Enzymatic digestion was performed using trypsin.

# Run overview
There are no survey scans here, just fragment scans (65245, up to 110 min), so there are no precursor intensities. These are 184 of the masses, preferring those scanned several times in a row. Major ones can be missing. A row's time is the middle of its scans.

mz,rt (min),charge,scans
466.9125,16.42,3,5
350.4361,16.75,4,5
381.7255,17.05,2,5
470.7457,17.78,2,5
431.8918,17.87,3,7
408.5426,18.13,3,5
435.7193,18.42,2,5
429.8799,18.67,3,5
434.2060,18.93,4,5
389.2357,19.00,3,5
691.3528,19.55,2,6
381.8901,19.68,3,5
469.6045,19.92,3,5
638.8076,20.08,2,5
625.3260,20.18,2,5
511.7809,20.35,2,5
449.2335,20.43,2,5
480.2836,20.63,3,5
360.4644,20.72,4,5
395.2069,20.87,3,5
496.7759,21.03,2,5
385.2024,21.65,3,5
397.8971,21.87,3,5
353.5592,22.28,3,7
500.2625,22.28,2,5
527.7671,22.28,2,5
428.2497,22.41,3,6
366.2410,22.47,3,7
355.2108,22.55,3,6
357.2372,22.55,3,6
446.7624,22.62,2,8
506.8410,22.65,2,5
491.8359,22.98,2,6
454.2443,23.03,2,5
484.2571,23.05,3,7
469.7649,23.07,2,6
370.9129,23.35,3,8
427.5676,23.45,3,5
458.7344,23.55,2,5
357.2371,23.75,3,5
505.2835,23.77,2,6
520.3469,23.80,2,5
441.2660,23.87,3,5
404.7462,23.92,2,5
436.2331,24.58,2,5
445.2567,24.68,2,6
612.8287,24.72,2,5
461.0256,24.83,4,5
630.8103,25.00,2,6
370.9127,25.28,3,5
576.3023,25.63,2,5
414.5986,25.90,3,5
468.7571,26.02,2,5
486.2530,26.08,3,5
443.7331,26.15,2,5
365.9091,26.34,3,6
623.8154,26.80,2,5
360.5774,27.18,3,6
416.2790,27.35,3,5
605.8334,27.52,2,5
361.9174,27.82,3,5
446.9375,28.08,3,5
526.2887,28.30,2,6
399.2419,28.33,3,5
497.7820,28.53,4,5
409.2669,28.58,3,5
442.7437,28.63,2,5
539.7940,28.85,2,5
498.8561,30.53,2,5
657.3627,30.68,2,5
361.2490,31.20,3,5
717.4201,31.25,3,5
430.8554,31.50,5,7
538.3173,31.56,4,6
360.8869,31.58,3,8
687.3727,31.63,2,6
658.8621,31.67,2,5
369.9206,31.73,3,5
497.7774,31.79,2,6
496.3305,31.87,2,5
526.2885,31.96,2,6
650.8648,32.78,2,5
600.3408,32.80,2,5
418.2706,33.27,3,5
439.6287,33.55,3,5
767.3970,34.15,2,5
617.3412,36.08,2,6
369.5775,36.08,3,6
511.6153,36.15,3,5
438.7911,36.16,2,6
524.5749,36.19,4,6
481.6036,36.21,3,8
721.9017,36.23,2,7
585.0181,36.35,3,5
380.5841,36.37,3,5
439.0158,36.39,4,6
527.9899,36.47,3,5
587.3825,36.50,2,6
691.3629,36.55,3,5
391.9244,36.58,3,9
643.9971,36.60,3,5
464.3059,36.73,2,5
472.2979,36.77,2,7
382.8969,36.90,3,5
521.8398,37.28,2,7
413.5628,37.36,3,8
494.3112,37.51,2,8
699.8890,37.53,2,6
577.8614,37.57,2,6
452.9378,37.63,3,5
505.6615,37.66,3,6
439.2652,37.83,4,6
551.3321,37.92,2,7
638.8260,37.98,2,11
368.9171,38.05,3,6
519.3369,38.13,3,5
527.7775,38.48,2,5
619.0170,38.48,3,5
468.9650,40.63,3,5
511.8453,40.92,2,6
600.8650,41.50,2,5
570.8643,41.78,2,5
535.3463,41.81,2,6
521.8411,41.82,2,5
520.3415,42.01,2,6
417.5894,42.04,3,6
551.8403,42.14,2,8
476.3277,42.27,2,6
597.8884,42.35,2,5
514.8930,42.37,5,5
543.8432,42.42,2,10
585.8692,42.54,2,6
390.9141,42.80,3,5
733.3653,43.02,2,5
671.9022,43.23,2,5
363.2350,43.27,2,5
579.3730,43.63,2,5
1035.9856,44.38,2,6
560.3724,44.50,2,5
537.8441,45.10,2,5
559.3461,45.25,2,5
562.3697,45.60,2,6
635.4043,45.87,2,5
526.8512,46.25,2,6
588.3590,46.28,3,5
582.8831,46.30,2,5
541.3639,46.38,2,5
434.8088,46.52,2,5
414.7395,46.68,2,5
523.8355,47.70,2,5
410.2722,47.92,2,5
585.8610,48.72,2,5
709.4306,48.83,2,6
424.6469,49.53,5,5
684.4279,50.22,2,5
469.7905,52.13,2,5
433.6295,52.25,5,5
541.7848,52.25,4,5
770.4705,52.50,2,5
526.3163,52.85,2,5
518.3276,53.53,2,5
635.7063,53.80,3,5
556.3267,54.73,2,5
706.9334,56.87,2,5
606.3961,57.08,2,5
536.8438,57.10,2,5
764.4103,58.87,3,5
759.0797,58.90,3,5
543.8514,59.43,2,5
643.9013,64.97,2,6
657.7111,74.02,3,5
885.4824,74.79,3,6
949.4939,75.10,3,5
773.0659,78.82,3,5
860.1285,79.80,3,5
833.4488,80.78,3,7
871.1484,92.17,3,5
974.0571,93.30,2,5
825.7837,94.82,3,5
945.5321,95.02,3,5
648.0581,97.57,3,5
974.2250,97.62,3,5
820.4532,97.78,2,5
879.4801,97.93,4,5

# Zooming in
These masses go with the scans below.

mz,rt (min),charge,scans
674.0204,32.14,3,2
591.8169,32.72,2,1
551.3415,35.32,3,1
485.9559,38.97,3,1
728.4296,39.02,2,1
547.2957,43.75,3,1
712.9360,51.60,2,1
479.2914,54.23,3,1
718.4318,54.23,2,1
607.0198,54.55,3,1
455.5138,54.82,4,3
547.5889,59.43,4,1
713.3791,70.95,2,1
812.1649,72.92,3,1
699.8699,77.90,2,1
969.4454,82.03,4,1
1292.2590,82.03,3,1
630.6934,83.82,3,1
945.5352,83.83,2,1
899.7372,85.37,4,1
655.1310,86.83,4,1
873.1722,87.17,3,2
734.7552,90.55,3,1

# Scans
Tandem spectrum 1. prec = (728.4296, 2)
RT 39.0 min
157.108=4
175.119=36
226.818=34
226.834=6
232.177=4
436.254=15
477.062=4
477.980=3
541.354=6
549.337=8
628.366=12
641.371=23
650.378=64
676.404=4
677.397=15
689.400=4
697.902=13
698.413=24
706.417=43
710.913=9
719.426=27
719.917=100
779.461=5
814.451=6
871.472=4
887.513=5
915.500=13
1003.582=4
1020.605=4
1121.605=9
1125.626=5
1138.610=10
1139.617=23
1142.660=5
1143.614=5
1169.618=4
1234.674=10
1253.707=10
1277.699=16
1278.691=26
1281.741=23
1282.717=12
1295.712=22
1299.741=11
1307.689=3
Potential peptides:
1. [+304.2071]-MLQHTPIRR	confident
Peaks accounted for:
157.108 y1-18
175.119 y1
436.254 b1
541.354 y4
549.337 b2
641.371 b8^2+
677.397 b3
719.426 p-18^2+
719.917 p-17^2+
779.461 y6
814.451 b4
887.513 a5
915.500 b5
1003.582 y8-17
1020.605 y8
1125.626 b7
1281.741 b8

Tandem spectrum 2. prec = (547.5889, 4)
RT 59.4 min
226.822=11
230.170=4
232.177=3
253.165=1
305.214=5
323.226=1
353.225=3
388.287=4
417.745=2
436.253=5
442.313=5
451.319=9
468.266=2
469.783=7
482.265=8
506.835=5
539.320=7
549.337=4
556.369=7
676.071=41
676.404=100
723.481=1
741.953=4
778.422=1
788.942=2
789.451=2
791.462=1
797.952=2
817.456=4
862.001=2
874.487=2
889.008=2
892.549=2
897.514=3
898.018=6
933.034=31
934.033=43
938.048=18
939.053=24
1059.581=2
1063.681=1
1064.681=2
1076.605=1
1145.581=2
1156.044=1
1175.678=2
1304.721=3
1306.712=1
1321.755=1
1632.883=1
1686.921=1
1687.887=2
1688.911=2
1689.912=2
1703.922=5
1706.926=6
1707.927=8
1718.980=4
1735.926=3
Potential peptides:
1. [+304.2071]-MLREELVEK[+304.2071]K[+304.2071]	confident
Peaks accounted for:
305.214 tag ion
353.225 b3^2+
417.745 b4^2+
436.253 b1
442.313 y2^2+
451.319 y1
482.265 b5^2+
506.835 y3^2+
549.337 b2
556.369 y4^2+
741.953 y7^2+
817.456 b4-17
1059.581 b6-17
1076.605 b6
1175.678 b7
1304.721 b8

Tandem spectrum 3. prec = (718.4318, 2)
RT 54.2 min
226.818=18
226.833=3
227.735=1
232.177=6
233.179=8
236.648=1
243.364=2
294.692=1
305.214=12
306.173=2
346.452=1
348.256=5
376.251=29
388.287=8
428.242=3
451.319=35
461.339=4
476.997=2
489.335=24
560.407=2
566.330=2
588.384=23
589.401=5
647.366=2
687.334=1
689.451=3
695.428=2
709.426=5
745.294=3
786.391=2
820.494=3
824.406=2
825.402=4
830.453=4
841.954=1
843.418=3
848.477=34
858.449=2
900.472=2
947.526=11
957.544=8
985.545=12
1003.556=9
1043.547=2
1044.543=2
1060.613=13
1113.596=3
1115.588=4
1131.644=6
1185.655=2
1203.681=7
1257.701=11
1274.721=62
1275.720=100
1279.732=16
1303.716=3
Potential peptides:
1. [+304.2071]-ALVEMHK[+304.2071]	probable
Peaks accounted for:
305.214 tag ion
348.256 a1
376.251 b1
451.319 y1
461.339 a2
489.335 b2
560.407 a3
588.384 y2
709.426 p-18^2+
830.453 y4-18
947.526 y5
957.544 a6
985.545 b6
1060.613 y6

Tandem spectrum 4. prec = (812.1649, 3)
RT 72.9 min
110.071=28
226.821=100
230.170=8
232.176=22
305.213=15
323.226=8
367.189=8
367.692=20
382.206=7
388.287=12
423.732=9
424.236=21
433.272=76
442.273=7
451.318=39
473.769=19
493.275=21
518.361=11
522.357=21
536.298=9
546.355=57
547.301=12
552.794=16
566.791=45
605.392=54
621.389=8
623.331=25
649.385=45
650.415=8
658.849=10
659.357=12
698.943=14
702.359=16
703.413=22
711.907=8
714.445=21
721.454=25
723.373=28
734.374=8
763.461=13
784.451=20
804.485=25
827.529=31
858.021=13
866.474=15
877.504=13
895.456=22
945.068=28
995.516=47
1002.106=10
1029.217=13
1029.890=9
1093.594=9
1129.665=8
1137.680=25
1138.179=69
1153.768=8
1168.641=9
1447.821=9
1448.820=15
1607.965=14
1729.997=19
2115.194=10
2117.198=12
Potential peptides:
1. [+304.2071]-QLPALPDELK[+304.2071]AQAK[+304.2071]	confident
Peaks accounted for:
305.213 tag ion
433.272 b1
451.318 y1
518.361 a2
522.357 y2
546.355 b2
650.415 y3
714.445 b4
721.454 y4
804.485 y9^2+
827.529 b5
945.068 y12^2+
1168.641 b8
1607.965 y9

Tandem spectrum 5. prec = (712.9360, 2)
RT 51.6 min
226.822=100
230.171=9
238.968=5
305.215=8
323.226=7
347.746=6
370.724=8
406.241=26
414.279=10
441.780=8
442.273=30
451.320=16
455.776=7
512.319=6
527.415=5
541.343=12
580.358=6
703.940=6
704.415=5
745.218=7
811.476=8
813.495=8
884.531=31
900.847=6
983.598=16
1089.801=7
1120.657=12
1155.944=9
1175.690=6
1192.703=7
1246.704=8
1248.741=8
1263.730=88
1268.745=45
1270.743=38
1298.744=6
Potential peptides:
1. [+304.2071]-HVAQAVINIR	confident
Peaks accounted for:
305.215 tag ion
406.241 b5^2+
414.279 a1
442.273 b1
455.776 b6^2+
512.319 b7^2+
541.343 b2
811.476 b5
813.495 y7
884.531 y8
983.598 y9

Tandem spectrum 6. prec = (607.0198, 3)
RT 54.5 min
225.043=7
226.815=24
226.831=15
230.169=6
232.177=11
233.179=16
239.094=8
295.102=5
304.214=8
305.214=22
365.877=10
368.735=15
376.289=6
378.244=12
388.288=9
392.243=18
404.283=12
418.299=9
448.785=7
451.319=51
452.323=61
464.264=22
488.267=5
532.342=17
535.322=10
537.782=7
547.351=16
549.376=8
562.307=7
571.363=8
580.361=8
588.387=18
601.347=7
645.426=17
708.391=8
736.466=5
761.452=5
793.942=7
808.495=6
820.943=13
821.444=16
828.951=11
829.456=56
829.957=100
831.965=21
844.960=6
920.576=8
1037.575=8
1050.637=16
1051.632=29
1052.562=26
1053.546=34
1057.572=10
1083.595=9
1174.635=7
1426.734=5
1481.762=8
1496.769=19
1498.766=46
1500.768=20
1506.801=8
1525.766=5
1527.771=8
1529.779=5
Potential peptides:
1. [+304.2071]-VQLHWDEK[+304.2071]R	probable
Peaks accounted for:
304.214 y2^2+
305.214 tag ion
368.735 y3^2+
376.289 a1
404.283 b1
532.342 b2
601.347 p-17^3+
645.426 b3
708.391 y8^2+
736.466 y3
1037.575 y5
1083.595 b6
1174.635 y6

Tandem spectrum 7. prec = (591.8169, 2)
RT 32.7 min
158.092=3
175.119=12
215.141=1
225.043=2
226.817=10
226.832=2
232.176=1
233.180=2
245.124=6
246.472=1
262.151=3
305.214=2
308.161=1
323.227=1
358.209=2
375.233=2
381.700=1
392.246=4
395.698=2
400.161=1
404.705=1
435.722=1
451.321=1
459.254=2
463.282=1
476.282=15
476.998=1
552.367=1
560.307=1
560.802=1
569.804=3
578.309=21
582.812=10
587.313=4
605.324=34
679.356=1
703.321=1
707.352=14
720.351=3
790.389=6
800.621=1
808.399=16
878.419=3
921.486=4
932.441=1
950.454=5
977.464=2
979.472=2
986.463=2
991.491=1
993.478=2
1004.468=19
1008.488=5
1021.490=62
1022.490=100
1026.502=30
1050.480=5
Potential peptides:
1. [+304.2071]-SADETLSR	confident
Peaks accounted for:
158.092 y1-17
175.119 y1
245.124 y2-17
262.151 y2
305.214 tag ion
358.209 y3-17
375.233 y3
392.246 b1
459.254 y4-17
463.282 b2
476.282 y4
578.309 b3
582.812 p-18^2+
587.313 y5-18
605.324 y5
679.356 a4
703.321 y6-17
707.352 b4
720.351 y6
790.389 b5-18
808.399 b5
921.486 b6

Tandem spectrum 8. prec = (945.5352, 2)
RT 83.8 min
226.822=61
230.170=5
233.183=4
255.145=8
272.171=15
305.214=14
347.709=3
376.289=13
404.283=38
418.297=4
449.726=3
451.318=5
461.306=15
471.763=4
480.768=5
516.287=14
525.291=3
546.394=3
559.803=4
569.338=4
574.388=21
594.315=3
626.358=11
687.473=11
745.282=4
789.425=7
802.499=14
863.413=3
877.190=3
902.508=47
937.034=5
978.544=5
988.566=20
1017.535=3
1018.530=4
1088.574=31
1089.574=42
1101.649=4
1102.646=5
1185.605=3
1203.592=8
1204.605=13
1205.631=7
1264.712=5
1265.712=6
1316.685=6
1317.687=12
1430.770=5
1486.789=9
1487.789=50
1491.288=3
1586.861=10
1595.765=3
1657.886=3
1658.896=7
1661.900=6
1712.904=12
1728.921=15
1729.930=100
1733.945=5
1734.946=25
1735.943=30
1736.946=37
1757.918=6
Potential peptides:
1. [+304.2071]-VGLLDADIYGPSIPR	confident
Peaks accounted for:
255.145 y2-17
272.171 y2
305.214 tag ion
376.289 a1
404.283 b1
461.306 b2
546.394 a3
569.338 y5
574.388 b3
626.358 y6
687.473 b4
789.425 y7
802.499 b5
902.508 y8
988.566 b7
1017.535 y9
1018.530 y9 isotope
1088.574 y10
1101.649 b8
1102.646 b8 isotope
1203.592 y11
1264.712 b9
1265.712 b9 isotope
1316.685 y12
1486.789 y14

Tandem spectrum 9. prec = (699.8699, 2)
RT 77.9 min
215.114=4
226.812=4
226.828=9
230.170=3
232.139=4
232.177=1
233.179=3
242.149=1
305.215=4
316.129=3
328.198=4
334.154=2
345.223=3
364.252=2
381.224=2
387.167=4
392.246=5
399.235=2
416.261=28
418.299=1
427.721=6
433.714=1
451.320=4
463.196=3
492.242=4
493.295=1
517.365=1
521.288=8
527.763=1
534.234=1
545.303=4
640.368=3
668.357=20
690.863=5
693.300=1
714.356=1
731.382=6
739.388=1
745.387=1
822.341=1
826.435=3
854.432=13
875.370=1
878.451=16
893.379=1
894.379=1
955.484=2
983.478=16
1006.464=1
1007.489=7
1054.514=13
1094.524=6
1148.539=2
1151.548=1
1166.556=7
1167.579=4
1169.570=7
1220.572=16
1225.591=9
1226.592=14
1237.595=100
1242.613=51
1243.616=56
Potential peptides:
1. [+304.2071]-SEFWEALGR	confident
Peaks accounted for:
215.114 y2-17
232.139 y2
242.149 int. ALG
305.215 tag ion
328.198 y3-17
345.223 y3
364.252 a1
387.167 int. WEA
392.246 b1
399.235 y4-17
416.261 y4
463.196 int. EFW
493.295 a2
521.288 b2
534.234 int. FWEA
545.303 y5
640.368 a3
668.357 b3
690.863 p-18^2+
714.356 y6-17
731.382 y6
826.435 a4
854.432 b4
878.451 y7
955.484 a5
983.478 b5
1007.489 y8
1054.514 b6

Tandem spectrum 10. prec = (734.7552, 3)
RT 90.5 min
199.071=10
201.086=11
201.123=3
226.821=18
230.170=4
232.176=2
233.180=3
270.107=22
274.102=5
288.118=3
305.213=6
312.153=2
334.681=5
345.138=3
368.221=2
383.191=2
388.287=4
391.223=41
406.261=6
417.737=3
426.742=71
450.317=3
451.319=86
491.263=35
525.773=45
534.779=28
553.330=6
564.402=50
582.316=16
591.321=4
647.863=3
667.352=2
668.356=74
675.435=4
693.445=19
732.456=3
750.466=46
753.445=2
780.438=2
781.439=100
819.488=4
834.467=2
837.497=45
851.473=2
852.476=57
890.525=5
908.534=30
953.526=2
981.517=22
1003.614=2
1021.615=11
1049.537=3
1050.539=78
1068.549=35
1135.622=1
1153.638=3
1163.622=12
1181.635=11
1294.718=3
Potential peptides:
1. [+304.2071]-TFDLAESLLASGELK[+304.2071]	confident
Peaks accounted for:
201.086 int. AE
201.123 int. SL
270.107 int. AES-18
274.102 int. SGE
288.118 int. AES
305.213 tag ion
345.138 int. ASGE
406.261 b1
451.319 y1
553.330 b2
564.402 y2
668.356 b3
675.435 y3-18
693.445 y3
732.456 y4-18
750.466 y4
753.445 a4
781.439 b4
819.488 y5-18
834.467 b5-18
837.497 y5
852.476 b5
890.525 y6-18
908.534 y6
953.526 a6
981.517 b6
1003.614 y7-18
1021.615 y7
1050.539 b7-18
1068.549 b7
1153.638 a8
1163.622 b8-18
1181.635 b8
1294.718 b9

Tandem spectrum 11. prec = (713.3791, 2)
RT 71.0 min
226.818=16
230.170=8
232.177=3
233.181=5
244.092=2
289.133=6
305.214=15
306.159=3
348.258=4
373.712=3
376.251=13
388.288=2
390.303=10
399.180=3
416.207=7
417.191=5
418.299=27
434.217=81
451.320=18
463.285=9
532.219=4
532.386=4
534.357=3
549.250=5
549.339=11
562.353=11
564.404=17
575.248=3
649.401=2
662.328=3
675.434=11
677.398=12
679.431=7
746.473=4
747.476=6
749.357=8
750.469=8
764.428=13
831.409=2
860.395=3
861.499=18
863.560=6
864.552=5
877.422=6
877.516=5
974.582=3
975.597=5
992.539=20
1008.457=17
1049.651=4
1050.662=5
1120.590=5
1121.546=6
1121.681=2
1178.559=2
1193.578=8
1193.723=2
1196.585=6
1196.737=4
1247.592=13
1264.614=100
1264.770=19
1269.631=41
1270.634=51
Potential peptides:
1. [+304.2071]-LMQSLDQMR	confident
Peaks accounted for:
289.133 y2-17
305.214 tag ion
306.159 y2
390.303 a1
416.207 y3-18
417.191 y3-17
418.299 b1
434.217 y3
532.219 y4-17
549.250 y4
549.339 b2
649.401 a3
662.328 y5
677.398 b3
749.357 y6
764.428 b4
860.395 y7-17
877.422 y7
877.516 b5
992.539 b6
1008.457 y8
1120.590 b7
Probably mixed in: [+304.2071]-ASVLADIK[+304.2071], charge 2, m/z 712.95; its peaks: y1 451.320, b2 463.285, b3 562.353, y2 564.404, b4 675.434, y3 679.431, b5 746.473, y4 750.469, b6 861.499, b7 974.582, y7 1049.651

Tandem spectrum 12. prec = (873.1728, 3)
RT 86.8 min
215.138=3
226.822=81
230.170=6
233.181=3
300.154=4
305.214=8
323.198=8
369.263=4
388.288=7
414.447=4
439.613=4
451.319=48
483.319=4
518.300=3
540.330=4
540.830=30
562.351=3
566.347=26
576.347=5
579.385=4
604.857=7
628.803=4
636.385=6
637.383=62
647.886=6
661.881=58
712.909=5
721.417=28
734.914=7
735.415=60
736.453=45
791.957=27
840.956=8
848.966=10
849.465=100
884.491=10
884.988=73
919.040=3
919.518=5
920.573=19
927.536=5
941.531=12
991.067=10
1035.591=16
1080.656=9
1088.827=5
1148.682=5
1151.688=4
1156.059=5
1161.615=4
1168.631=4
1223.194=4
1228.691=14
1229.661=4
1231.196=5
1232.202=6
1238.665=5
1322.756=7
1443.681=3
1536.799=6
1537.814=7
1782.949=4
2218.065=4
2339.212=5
Potential peptides:
1. [+304.2071]-K[+304.2071]VEDAGNFLDALVADK[+304.2071]	confident
Peaks accounted for:
300.154 int. LDA
305.214 tag ion
369.263 b1^2+
451.319 y1
483.319 b3^2+
518.300 y7^2+
540.830 b4^2+
566.347 y2
576.347 b5^2+
604.857 b6^2+
637.383 y3
661.881 b7^2+
735.415 b8^2+
736.453 y4
791.957 b9^2+
840.956 b10-17^2+
849.465 b10^2+
884.988 b11^2+
920.573 y6
941.531 b12^2+
991.067 b13^2+
1035.591 y7
1080.656 b4
1148.682 y8
1151.688 b5
1322.756 b7

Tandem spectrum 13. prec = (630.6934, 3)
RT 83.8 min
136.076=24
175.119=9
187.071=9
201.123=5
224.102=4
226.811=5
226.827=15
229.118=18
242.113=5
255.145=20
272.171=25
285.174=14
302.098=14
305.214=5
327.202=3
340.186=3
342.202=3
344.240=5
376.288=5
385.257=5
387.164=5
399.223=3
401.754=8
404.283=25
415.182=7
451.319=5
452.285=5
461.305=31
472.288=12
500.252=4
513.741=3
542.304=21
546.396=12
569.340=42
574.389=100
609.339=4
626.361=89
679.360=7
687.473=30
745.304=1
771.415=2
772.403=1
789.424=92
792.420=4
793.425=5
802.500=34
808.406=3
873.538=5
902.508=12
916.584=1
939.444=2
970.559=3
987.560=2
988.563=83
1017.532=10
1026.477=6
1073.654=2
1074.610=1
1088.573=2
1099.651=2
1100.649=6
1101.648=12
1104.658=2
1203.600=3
Same neutral mass as scan 8, in a different charge state and at about the same time. Shared peaks include that scan's y2, y5, y6, y7, y8, y9, y10 and y11.
Potential peptides:
1. [+304.2071]-VGLLDADIYGPSIPR	confident
Peaks accounted for:
136.076 imm(Y)
175.119 y1
187.071 int. DA
201.123 int. SI
224.102 int. GPS-18
229.118 int. LD
242.113 int. GPS
255.145 y2-17
272.171 y2
285.174 y5^2+
302.098 int. DAD
305.214 tag ion
342.202 int. LLD
376.288 a1
385.257 y3
399.223 int. GLLD
404.283 b1
415.182 int. LDAD
461.305 b2
472.288 y4
546.396 a3
569.340 y5
574.389 b3
609.339 y6-17
626.361 y6
687.473 b4
771.415 y7-18
772.403 y7-17
789.424 y7
802.500 b5
873.538 b6
902.508 y8
970.559 b7-18
988.563 b7
1017.532 y9
1073.654 a8
1088.573 y10
1101.648 b8
1203.600 y11

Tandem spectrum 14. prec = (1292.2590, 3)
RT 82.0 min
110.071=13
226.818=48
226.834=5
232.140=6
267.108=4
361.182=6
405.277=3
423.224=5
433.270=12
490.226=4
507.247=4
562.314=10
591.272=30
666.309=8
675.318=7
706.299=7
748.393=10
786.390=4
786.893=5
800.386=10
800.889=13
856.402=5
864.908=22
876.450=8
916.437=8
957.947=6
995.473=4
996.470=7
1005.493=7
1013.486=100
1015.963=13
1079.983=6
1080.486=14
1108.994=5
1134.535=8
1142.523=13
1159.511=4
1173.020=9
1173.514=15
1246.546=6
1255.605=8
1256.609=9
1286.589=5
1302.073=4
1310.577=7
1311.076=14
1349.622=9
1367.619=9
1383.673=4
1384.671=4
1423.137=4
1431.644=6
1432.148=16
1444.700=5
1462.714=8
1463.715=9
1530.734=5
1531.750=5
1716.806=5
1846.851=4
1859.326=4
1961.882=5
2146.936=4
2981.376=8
Potential peptides:
1. [+304.2071]-QEWQEENTLHEWDEGEFQLEPPLDTEEGR	confident
Peaks accounted for:
110.071 imm(H)
232.140 y2
267.108 int. HE
361.182 y3
405.277 a1
423.224 int. PPLD
433.270 b1
490.226 y4
507.247 y9^2+
562.314 b2
591.272 y5
706.299 y6
748.393 b3
800.386 b10^2+
800.889 b10^2+ isotope
856.402 b11-17^2+
864.908 b11^2+
876.450 b4
916.437 y8
957.947 b12^2+
995.473 y9-18
996.470 y9-17
1005.493 b5
1013.486 y9
1079.983 b14^2+
1080.486 b14^2+ isotope
1134.535 b6
1142.523 y10
1173.020 b16^2+
1173.514 b16^2+ isotope
1246.546 b17^2+
1255.605 y11
1256.609 y11 isotope
1286.589 p-17^3+
1302.073 b18-17^2+
1310.577 b18^2+
1311.076 b18^2+ isotope
1349.622 b8
1383.673 y12
1384.671 y12 isotope
1423.137 b20-17^2+
1431.644 b20^2+
1432.148 b20^2+ isotope
1444.700 b9-18
1462.714 b9
1463.715 b9 isotope
1530.734 y13
1531.750 y13 isotope
1716.806 y15
2146.936 y18

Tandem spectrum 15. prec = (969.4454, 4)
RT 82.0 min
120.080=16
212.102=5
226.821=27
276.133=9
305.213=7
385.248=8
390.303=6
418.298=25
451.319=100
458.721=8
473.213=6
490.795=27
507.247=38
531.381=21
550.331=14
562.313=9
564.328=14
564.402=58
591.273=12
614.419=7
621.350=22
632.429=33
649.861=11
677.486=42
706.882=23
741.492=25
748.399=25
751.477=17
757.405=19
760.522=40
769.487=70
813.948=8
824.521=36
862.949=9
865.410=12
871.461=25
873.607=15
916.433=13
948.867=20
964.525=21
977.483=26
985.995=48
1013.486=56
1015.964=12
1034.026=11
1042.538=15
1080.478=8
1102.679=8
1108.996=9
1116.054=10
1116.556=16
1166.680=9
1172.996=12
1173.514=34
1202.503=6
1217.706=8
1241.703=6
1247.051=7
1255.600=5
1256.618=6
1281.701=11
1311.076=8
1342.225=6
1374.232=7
Same neutral mass as scan 14, in a different charge state and at about the same time. Recurring here: that scan's b2, b3, y5, y8, y9 and y9^2+.
Potential peptides:
1. [+304.2071]-QEWQEENTLHEWDEGEFQLEPPLDTEEGR	probable
Peaks accounted for:
120.080 imm(F)
305.213 tag ion
458.721 y8^2+
507.247 y9^2+
562.313 b2
591.273 y5
748.399 b3
916.433 y8
1013.486 y9

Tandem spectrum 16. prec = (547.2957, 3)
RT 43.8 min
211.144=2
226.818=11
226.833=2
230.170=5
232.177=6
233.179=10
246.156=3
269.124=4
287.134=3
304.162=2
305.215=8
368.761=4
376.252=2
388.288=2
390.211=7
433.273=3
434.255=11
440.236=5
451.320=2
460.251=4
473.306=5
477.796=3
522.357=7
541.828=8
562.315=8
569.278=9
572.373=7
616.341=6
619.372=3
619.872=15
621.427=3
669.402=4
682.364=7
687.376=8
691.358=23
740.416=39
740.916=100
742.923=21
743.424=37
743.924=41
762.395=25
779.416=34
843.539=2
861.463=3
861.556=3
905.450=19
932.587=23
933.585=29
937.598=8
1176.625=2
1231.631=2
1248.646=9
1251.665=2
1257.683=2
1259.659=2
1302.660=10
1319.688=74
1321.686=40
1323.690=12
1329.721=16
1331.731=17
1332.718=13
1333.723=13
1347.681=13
Potential peptides:
1. [+304.2071]-AGEEAVPLEAGHR	confident
Peaks accounted for:
305.215 tag ion
376.252 b1
390.211 y7^2+
433.273 b2
440.236 y4
562.315 b3
569.278 y5
682.364 y6
691.358 b4
762.395 b5
779.416 y7
861.463 b6

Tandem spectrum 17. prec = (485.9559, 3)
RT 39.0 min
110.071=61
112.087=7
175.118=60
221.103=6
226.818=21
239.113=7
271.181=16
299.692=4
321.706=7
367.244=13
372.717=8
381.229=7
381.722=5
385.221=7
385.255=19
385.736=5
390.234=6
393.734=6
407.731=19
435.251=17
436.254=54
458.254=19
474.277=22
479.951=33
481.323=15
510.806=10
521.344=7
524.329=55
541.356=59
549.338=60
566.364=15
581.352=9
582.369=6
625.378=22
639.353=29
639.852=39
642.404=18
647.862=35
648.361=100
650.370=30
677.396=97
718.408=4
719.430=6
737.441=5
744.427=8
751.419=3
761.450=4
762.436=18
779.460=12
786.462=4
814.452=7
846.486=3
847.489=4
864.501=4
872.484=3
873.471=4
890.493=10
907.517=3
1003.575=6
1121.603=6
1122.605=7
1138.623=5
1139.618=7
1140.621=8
The same neutral mass as scan 1, in a different charge state and at about the same time. Recurring here: that scan's b1, b2, b3, b4, y1, y4 and y6.
Potential peptides:
1. [+304.2071]-MLQHTPIRR	confident
Peaks accounted for:
110.071 imm(H)
112.087 imm(R-17)
175.118 y1
221.103 int. HT-18
239.113 int. HT
271.181 y4^2+
321.706 y5^2+
367.244 int. PIR
381.229 y6-18^2+
381.722 y6-17^2+
390.234 y6^2+
407.731 b4^2+
436.254 b1
458.254 b5^2+
479.951 p-18^3+
510.806 y8^2+
521.344 a2
524.329 y4-17
541.356 y4
549.338 b2
625.378 y5-17
642.404 y5
677.396 b3
761.450 y6-18
762.436 y6-17
779.460 y6
786.462 a4
814.452 b4
890.493 y7-17
907.517 y7
1003.575 y8-17

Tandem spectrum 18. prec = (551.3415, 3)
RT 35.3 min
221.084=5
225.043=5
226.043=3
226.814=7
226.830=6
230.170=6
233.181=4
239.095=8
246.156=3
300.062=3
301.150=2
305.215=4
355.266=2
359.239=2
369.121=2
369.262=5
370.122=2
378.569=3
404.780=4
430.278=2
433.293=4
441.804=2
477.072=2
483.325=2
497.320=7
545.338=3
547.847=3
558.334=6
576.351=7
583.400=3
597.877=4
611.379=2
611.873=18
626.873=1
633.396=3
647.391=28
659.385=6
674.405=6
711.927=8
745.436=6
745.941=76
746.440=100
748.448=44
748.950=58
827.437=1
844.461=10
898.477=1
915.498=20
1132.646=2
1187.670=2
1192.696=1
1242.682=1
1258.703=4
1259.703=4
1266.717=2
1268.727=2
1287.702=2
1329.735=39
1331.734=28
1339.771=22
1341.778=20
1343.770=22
Potential peptides:
1. [+304.2071]-K[+304.2071]AGQTGAAIAR	confident
Peaks accounted for:
246.156 y2
305.215 tag ion
359.239 y3
369.262 b1^2+
404.780 b2^2+
430.278 y4
433.293 b3^2+
497.320 b4^2+
545.338 p-18^3+
547.847 b5^2+
558.334 y6
576.351 b6^2+
611.873 b7^2+
647.391 b8^2+
659.385 y7
827.437 y9-17
844.461 y9
898.477 y10-17
915.498 y10

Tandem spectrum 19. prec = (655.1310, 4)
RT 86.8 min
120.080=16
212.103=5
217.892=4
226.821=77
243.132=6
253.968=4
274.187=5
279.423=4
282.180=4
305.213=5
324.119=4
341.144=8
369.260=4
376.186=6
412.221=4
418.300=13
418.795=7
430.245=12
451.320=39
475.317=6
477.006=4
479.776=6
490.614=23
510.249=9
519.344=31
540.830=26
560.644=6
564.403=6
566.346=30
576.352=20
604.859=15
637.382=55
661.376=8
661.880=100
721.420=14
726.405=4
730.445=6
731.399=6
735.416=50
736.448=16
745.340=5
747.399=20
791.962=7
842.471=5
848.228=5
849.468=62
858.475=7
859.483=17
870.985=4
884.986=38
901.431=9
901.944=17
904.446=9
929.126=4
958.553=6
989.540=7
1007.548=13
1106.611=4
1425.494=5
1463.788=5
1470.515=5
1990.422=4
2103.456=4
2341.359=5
The same neutral mass as scan 12, in a different charge state and at about the same time. Shared peaks include that scan's b8^2+, b9^2+, b10^2+, b11^2+, y1, y2, y3 and y4.
Potential peptides:
1. [+304.2071]-K[+304.2071]VEDAGNFLDALVADK[+304.2071]	confident
Peaks accounted for:
120.080 imm(F)
305.213 tag ion
369.260 b1^2+
376.186 int. FLD
418.795 b2^2+
451.320 y1
540.830 b4^2+
566.346 y2
576.352 b5^2+
604.859 b6^2+
637.382 y3
661.880 b7^2+
726.405 b8-18^2+
735.416 b8^2+
736.448 y4
791.962 b9^2+
849.468 b10^2+
884.986 b11^2+

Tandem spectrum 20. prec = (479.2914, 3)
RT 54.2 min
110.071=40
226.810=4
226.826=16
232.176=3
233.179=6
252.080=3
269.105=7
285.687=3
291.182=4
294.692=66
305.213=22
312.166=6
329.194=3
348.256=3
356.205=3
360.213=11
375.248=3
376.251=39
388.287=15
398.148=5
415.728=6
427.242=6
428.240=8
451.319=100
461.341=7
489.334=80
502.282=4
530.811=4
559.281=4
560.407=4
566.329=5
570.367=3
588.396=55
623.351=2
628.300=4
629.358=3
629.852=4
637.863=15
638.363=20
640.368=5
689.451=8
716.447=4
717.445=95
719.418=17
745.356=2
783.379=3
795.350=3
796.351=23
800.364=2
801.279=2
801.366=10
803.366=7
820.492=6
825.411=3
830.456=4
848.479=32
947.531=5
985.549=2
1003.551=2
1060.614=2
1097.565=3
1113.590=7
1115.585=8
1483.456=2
The same neutral mass as scan 3, in a different charge state and at about the same time. Recurring here: that scan's b1, b2, b6, y1, y5 and y6.
Potential peptides:
1. [+304.2071]-ALVEMHK[+304.2071]	confident
Peaks accounted for:
110.071 imm(H)
269.105 int. MH
294.692 y2^2+
305.213 tag ion
348.256 a1
360.213 y3^2+
376.251 b1
398.148 int. EMH
415.728 y4-18^2+
451.319 y1
461.341 a2
489.334 b2
530.811 y6^2+
560.407 a3
570.367 y2-18
689.451 a4
717.445 b4
719.418 y3
820.492 a5
830.456 y4-18
848.479 b5
947.531 y5
985.549 b6
1060.614 y6

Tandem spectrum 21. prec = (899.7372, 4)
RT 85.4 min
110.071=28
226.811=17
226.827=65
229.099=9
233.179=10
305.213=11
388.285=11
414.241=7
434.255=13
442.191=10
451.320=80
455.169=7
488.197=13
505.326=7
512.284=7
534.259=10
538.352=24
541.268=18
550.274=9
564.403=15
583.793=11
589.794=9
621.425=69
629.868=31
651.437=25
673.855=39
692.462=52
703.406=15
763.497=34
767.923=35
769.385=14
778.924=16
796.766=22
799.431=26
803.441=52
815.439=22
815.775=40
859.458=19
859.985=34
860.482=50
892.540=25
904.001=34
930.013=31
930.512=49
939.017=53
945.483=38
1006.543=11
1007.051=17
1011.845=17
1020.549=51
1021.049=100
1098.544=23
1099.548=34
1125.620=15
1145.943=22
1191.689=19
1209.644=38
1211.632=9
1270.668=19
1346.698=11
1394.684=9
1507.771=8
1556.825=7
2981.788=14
Potential peptides:
1. [+304.2071]-ESGFTK[+304.2071]FEAISAYPIHGMEEAAGIK[+304.2071]	confident
Peaks accounted for:
110.071 imm(H)
305.213 tag ion
434.255 b1
451.320 y1
455.169 int. HGME
564.403 y2
621.425 y3
629.868 b6^2+
673.855 y10^2+
692.462 y4
703.406 b7^2+
763.497 y5
767.923 b8^2+
778.924 y12^2+
803.441 b9^2+
815.439 b17^3+
815.775 b17^3+ isotope
859.985 b10^2+
860.482 b10^2+ isotope
892.540 y6
930.013 b12-18^2+
930.512 b12-17^2+
939.017 b12^2+
1020.549 b13^2+
1021.049 b13^2+ isotope
1125.620 b15^2+
1209.644 y9
1346.698 y10
1507.771 b23-18^2+

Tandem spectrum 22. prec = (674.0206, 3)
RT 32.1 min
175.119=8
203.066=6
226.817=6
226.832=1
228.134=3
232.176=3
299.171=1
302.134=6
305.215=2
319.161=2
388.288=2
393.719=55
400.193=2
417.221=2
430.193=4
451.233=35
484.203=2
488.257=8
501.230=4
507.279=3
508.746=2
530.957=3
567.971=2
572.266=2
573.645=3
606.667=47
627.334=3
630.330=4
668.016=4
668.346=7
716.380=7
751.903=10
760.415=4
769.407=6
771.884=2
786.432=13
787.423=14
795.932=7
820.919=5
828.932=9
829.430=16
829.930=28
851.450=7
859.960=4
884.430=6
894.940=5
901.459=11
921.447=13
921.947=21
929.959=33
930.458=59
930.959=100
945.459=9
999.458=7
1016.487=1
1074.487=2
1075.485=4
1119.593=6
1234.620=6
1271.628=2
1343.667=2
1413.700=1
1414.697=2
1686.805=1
Potential peptides:
1. SDVQAAK[+304.2071]DDAARANQR	confident
Peaks accounted for:
175.119 y1
203.066 b2
299.171 int. VQA
302.134 b3
305.215 tag ion
393.719 y7^2+
400.193 y3-17
417.221 y3
430.193 b4
451.233 y8^2+
484.203 b5-17
488.257 y4
501.230 b5
508.746 y9^2+
572.266 b6
573.645 y13^3+
606.667 y14^3+
627.334 y5-17
668.016 p-18^3+
668.346 p-17^3+
716.380 y10-17^2+
751.903 y11-17^2+
760.415 y11^2+
769.407 y7-17
786.432 y7
787.423 y12-17^2+
795.932 y12^2+
851.450 y13-17^2+
859.960 y13^2+
884.430 y8-17
901.459 y8
999.458 y9-17
1016.487 y9
1119.593 b8
1234.620 b9

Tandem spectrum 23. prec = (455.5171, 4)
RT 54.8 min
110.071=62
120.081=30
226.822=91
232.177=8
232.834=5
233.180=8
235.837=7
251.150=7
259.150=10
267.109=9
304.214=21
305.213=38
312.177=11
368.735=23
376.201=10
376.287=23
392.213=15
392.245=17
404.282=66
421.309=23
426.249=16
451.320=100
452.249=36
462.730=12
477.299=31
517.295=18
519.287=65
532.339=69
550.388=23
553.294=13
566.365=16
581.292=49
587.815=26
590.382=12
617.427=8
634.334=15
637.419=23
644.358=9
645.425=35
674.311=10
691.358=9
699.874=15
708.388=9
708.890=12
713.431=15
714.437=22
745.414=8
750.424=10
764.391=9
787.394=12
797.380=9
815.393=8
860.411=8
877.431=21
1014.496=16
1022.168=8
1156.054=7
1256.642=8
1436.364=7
Same neutral mass as scan 6, in a different charge state and at about the same time. Shared peaks include that scan's b1, b2, b3, y2^2+, y3^2+ and y8^2+.
Potential peptides:
1. [+304.2071]-VQLHWDEK[+304.2071]R	confident
Peaks accounted for:
110.071 imm(H)
304.214 y2^2+
305.213 tag ion
368.735 y3^2+
376.287 a1
392.213 y6^3+
404.282 b1
426.249 y4^2+
519.287 y5^2+
532.339 b2
587.815 y6^2+
617.427 a3
644.358 y7^2+
645.425 b3
699.874 y8-17^2+
708.388 y8^2+
708.890 y8^2+ isotope

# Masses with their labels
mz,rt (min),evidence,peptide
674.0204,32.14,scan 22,SDVQAAK[+304.2071]DDAARANQR
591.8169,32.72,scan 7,[+304.2071]-SADETLSR
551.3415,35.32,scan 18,[+304.2071]-K[+304.2071]AGQTGAAIAR
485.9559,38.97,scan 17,[+304.2071]-MLQHTPIRR
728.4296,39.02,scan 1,[+304.2071]-MLQHTPIRR
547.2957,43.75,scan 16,[+304.2071]-AGEEAVPLEAGHR
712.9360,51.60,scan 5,[+304.2071]-HVAQAVINIR
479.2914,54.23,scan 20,[+304.2071]-ALVEMHK[+304.2071]
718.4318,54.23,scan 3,[+304.2071]-ALVEMHK[+304.2071]
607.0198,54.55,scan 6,[+304.2071]-VQLHWDEK[+304.2071]R
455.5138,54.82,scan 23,[+304.2071]-VQLHWDEK[+304.2071]R
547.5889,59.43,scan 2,[+304.2071]-MLREELVEK[+304.2071]K[+304.2071]
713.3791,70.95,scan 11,[+304.2071]-LMQSLDQMR
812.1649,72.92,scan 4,[+304.2071]-QLPALPDELK[+304.2071]AQAK[+304.2071]
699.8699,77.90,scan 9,[+304.2071]-SEFWEALGR
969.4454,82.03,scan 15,[+304.2071]-QEWQEENTLHEWDEGEFQLEPPLDTEEGR
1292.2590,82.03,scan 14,[+304.2071]-QEWQEENTLHEWDEGEFQLEPPLDTEEGR
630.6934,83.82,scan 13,[+304.2071]-VGLLDADIYGPSIPR
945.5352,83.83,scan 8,[+304.2071]-VGLLDADIYGPSIPR
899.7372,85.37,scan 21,[+304.2071]-ESGFTK[+304.2071]FEAISAYPIHGMEEAAGIK[+304.2071]
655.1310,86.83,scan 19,[+304.2071]-K[+304.2071]VEDAGNFLDALVADK[+304.2071]
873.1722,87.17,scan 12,[+304.2071]-K[+304.2071]VEDAGNFLDALVADK[+304.2071]
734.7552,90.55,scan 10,[+304.2071]-TFDLAESLLASGELK[+304.2071]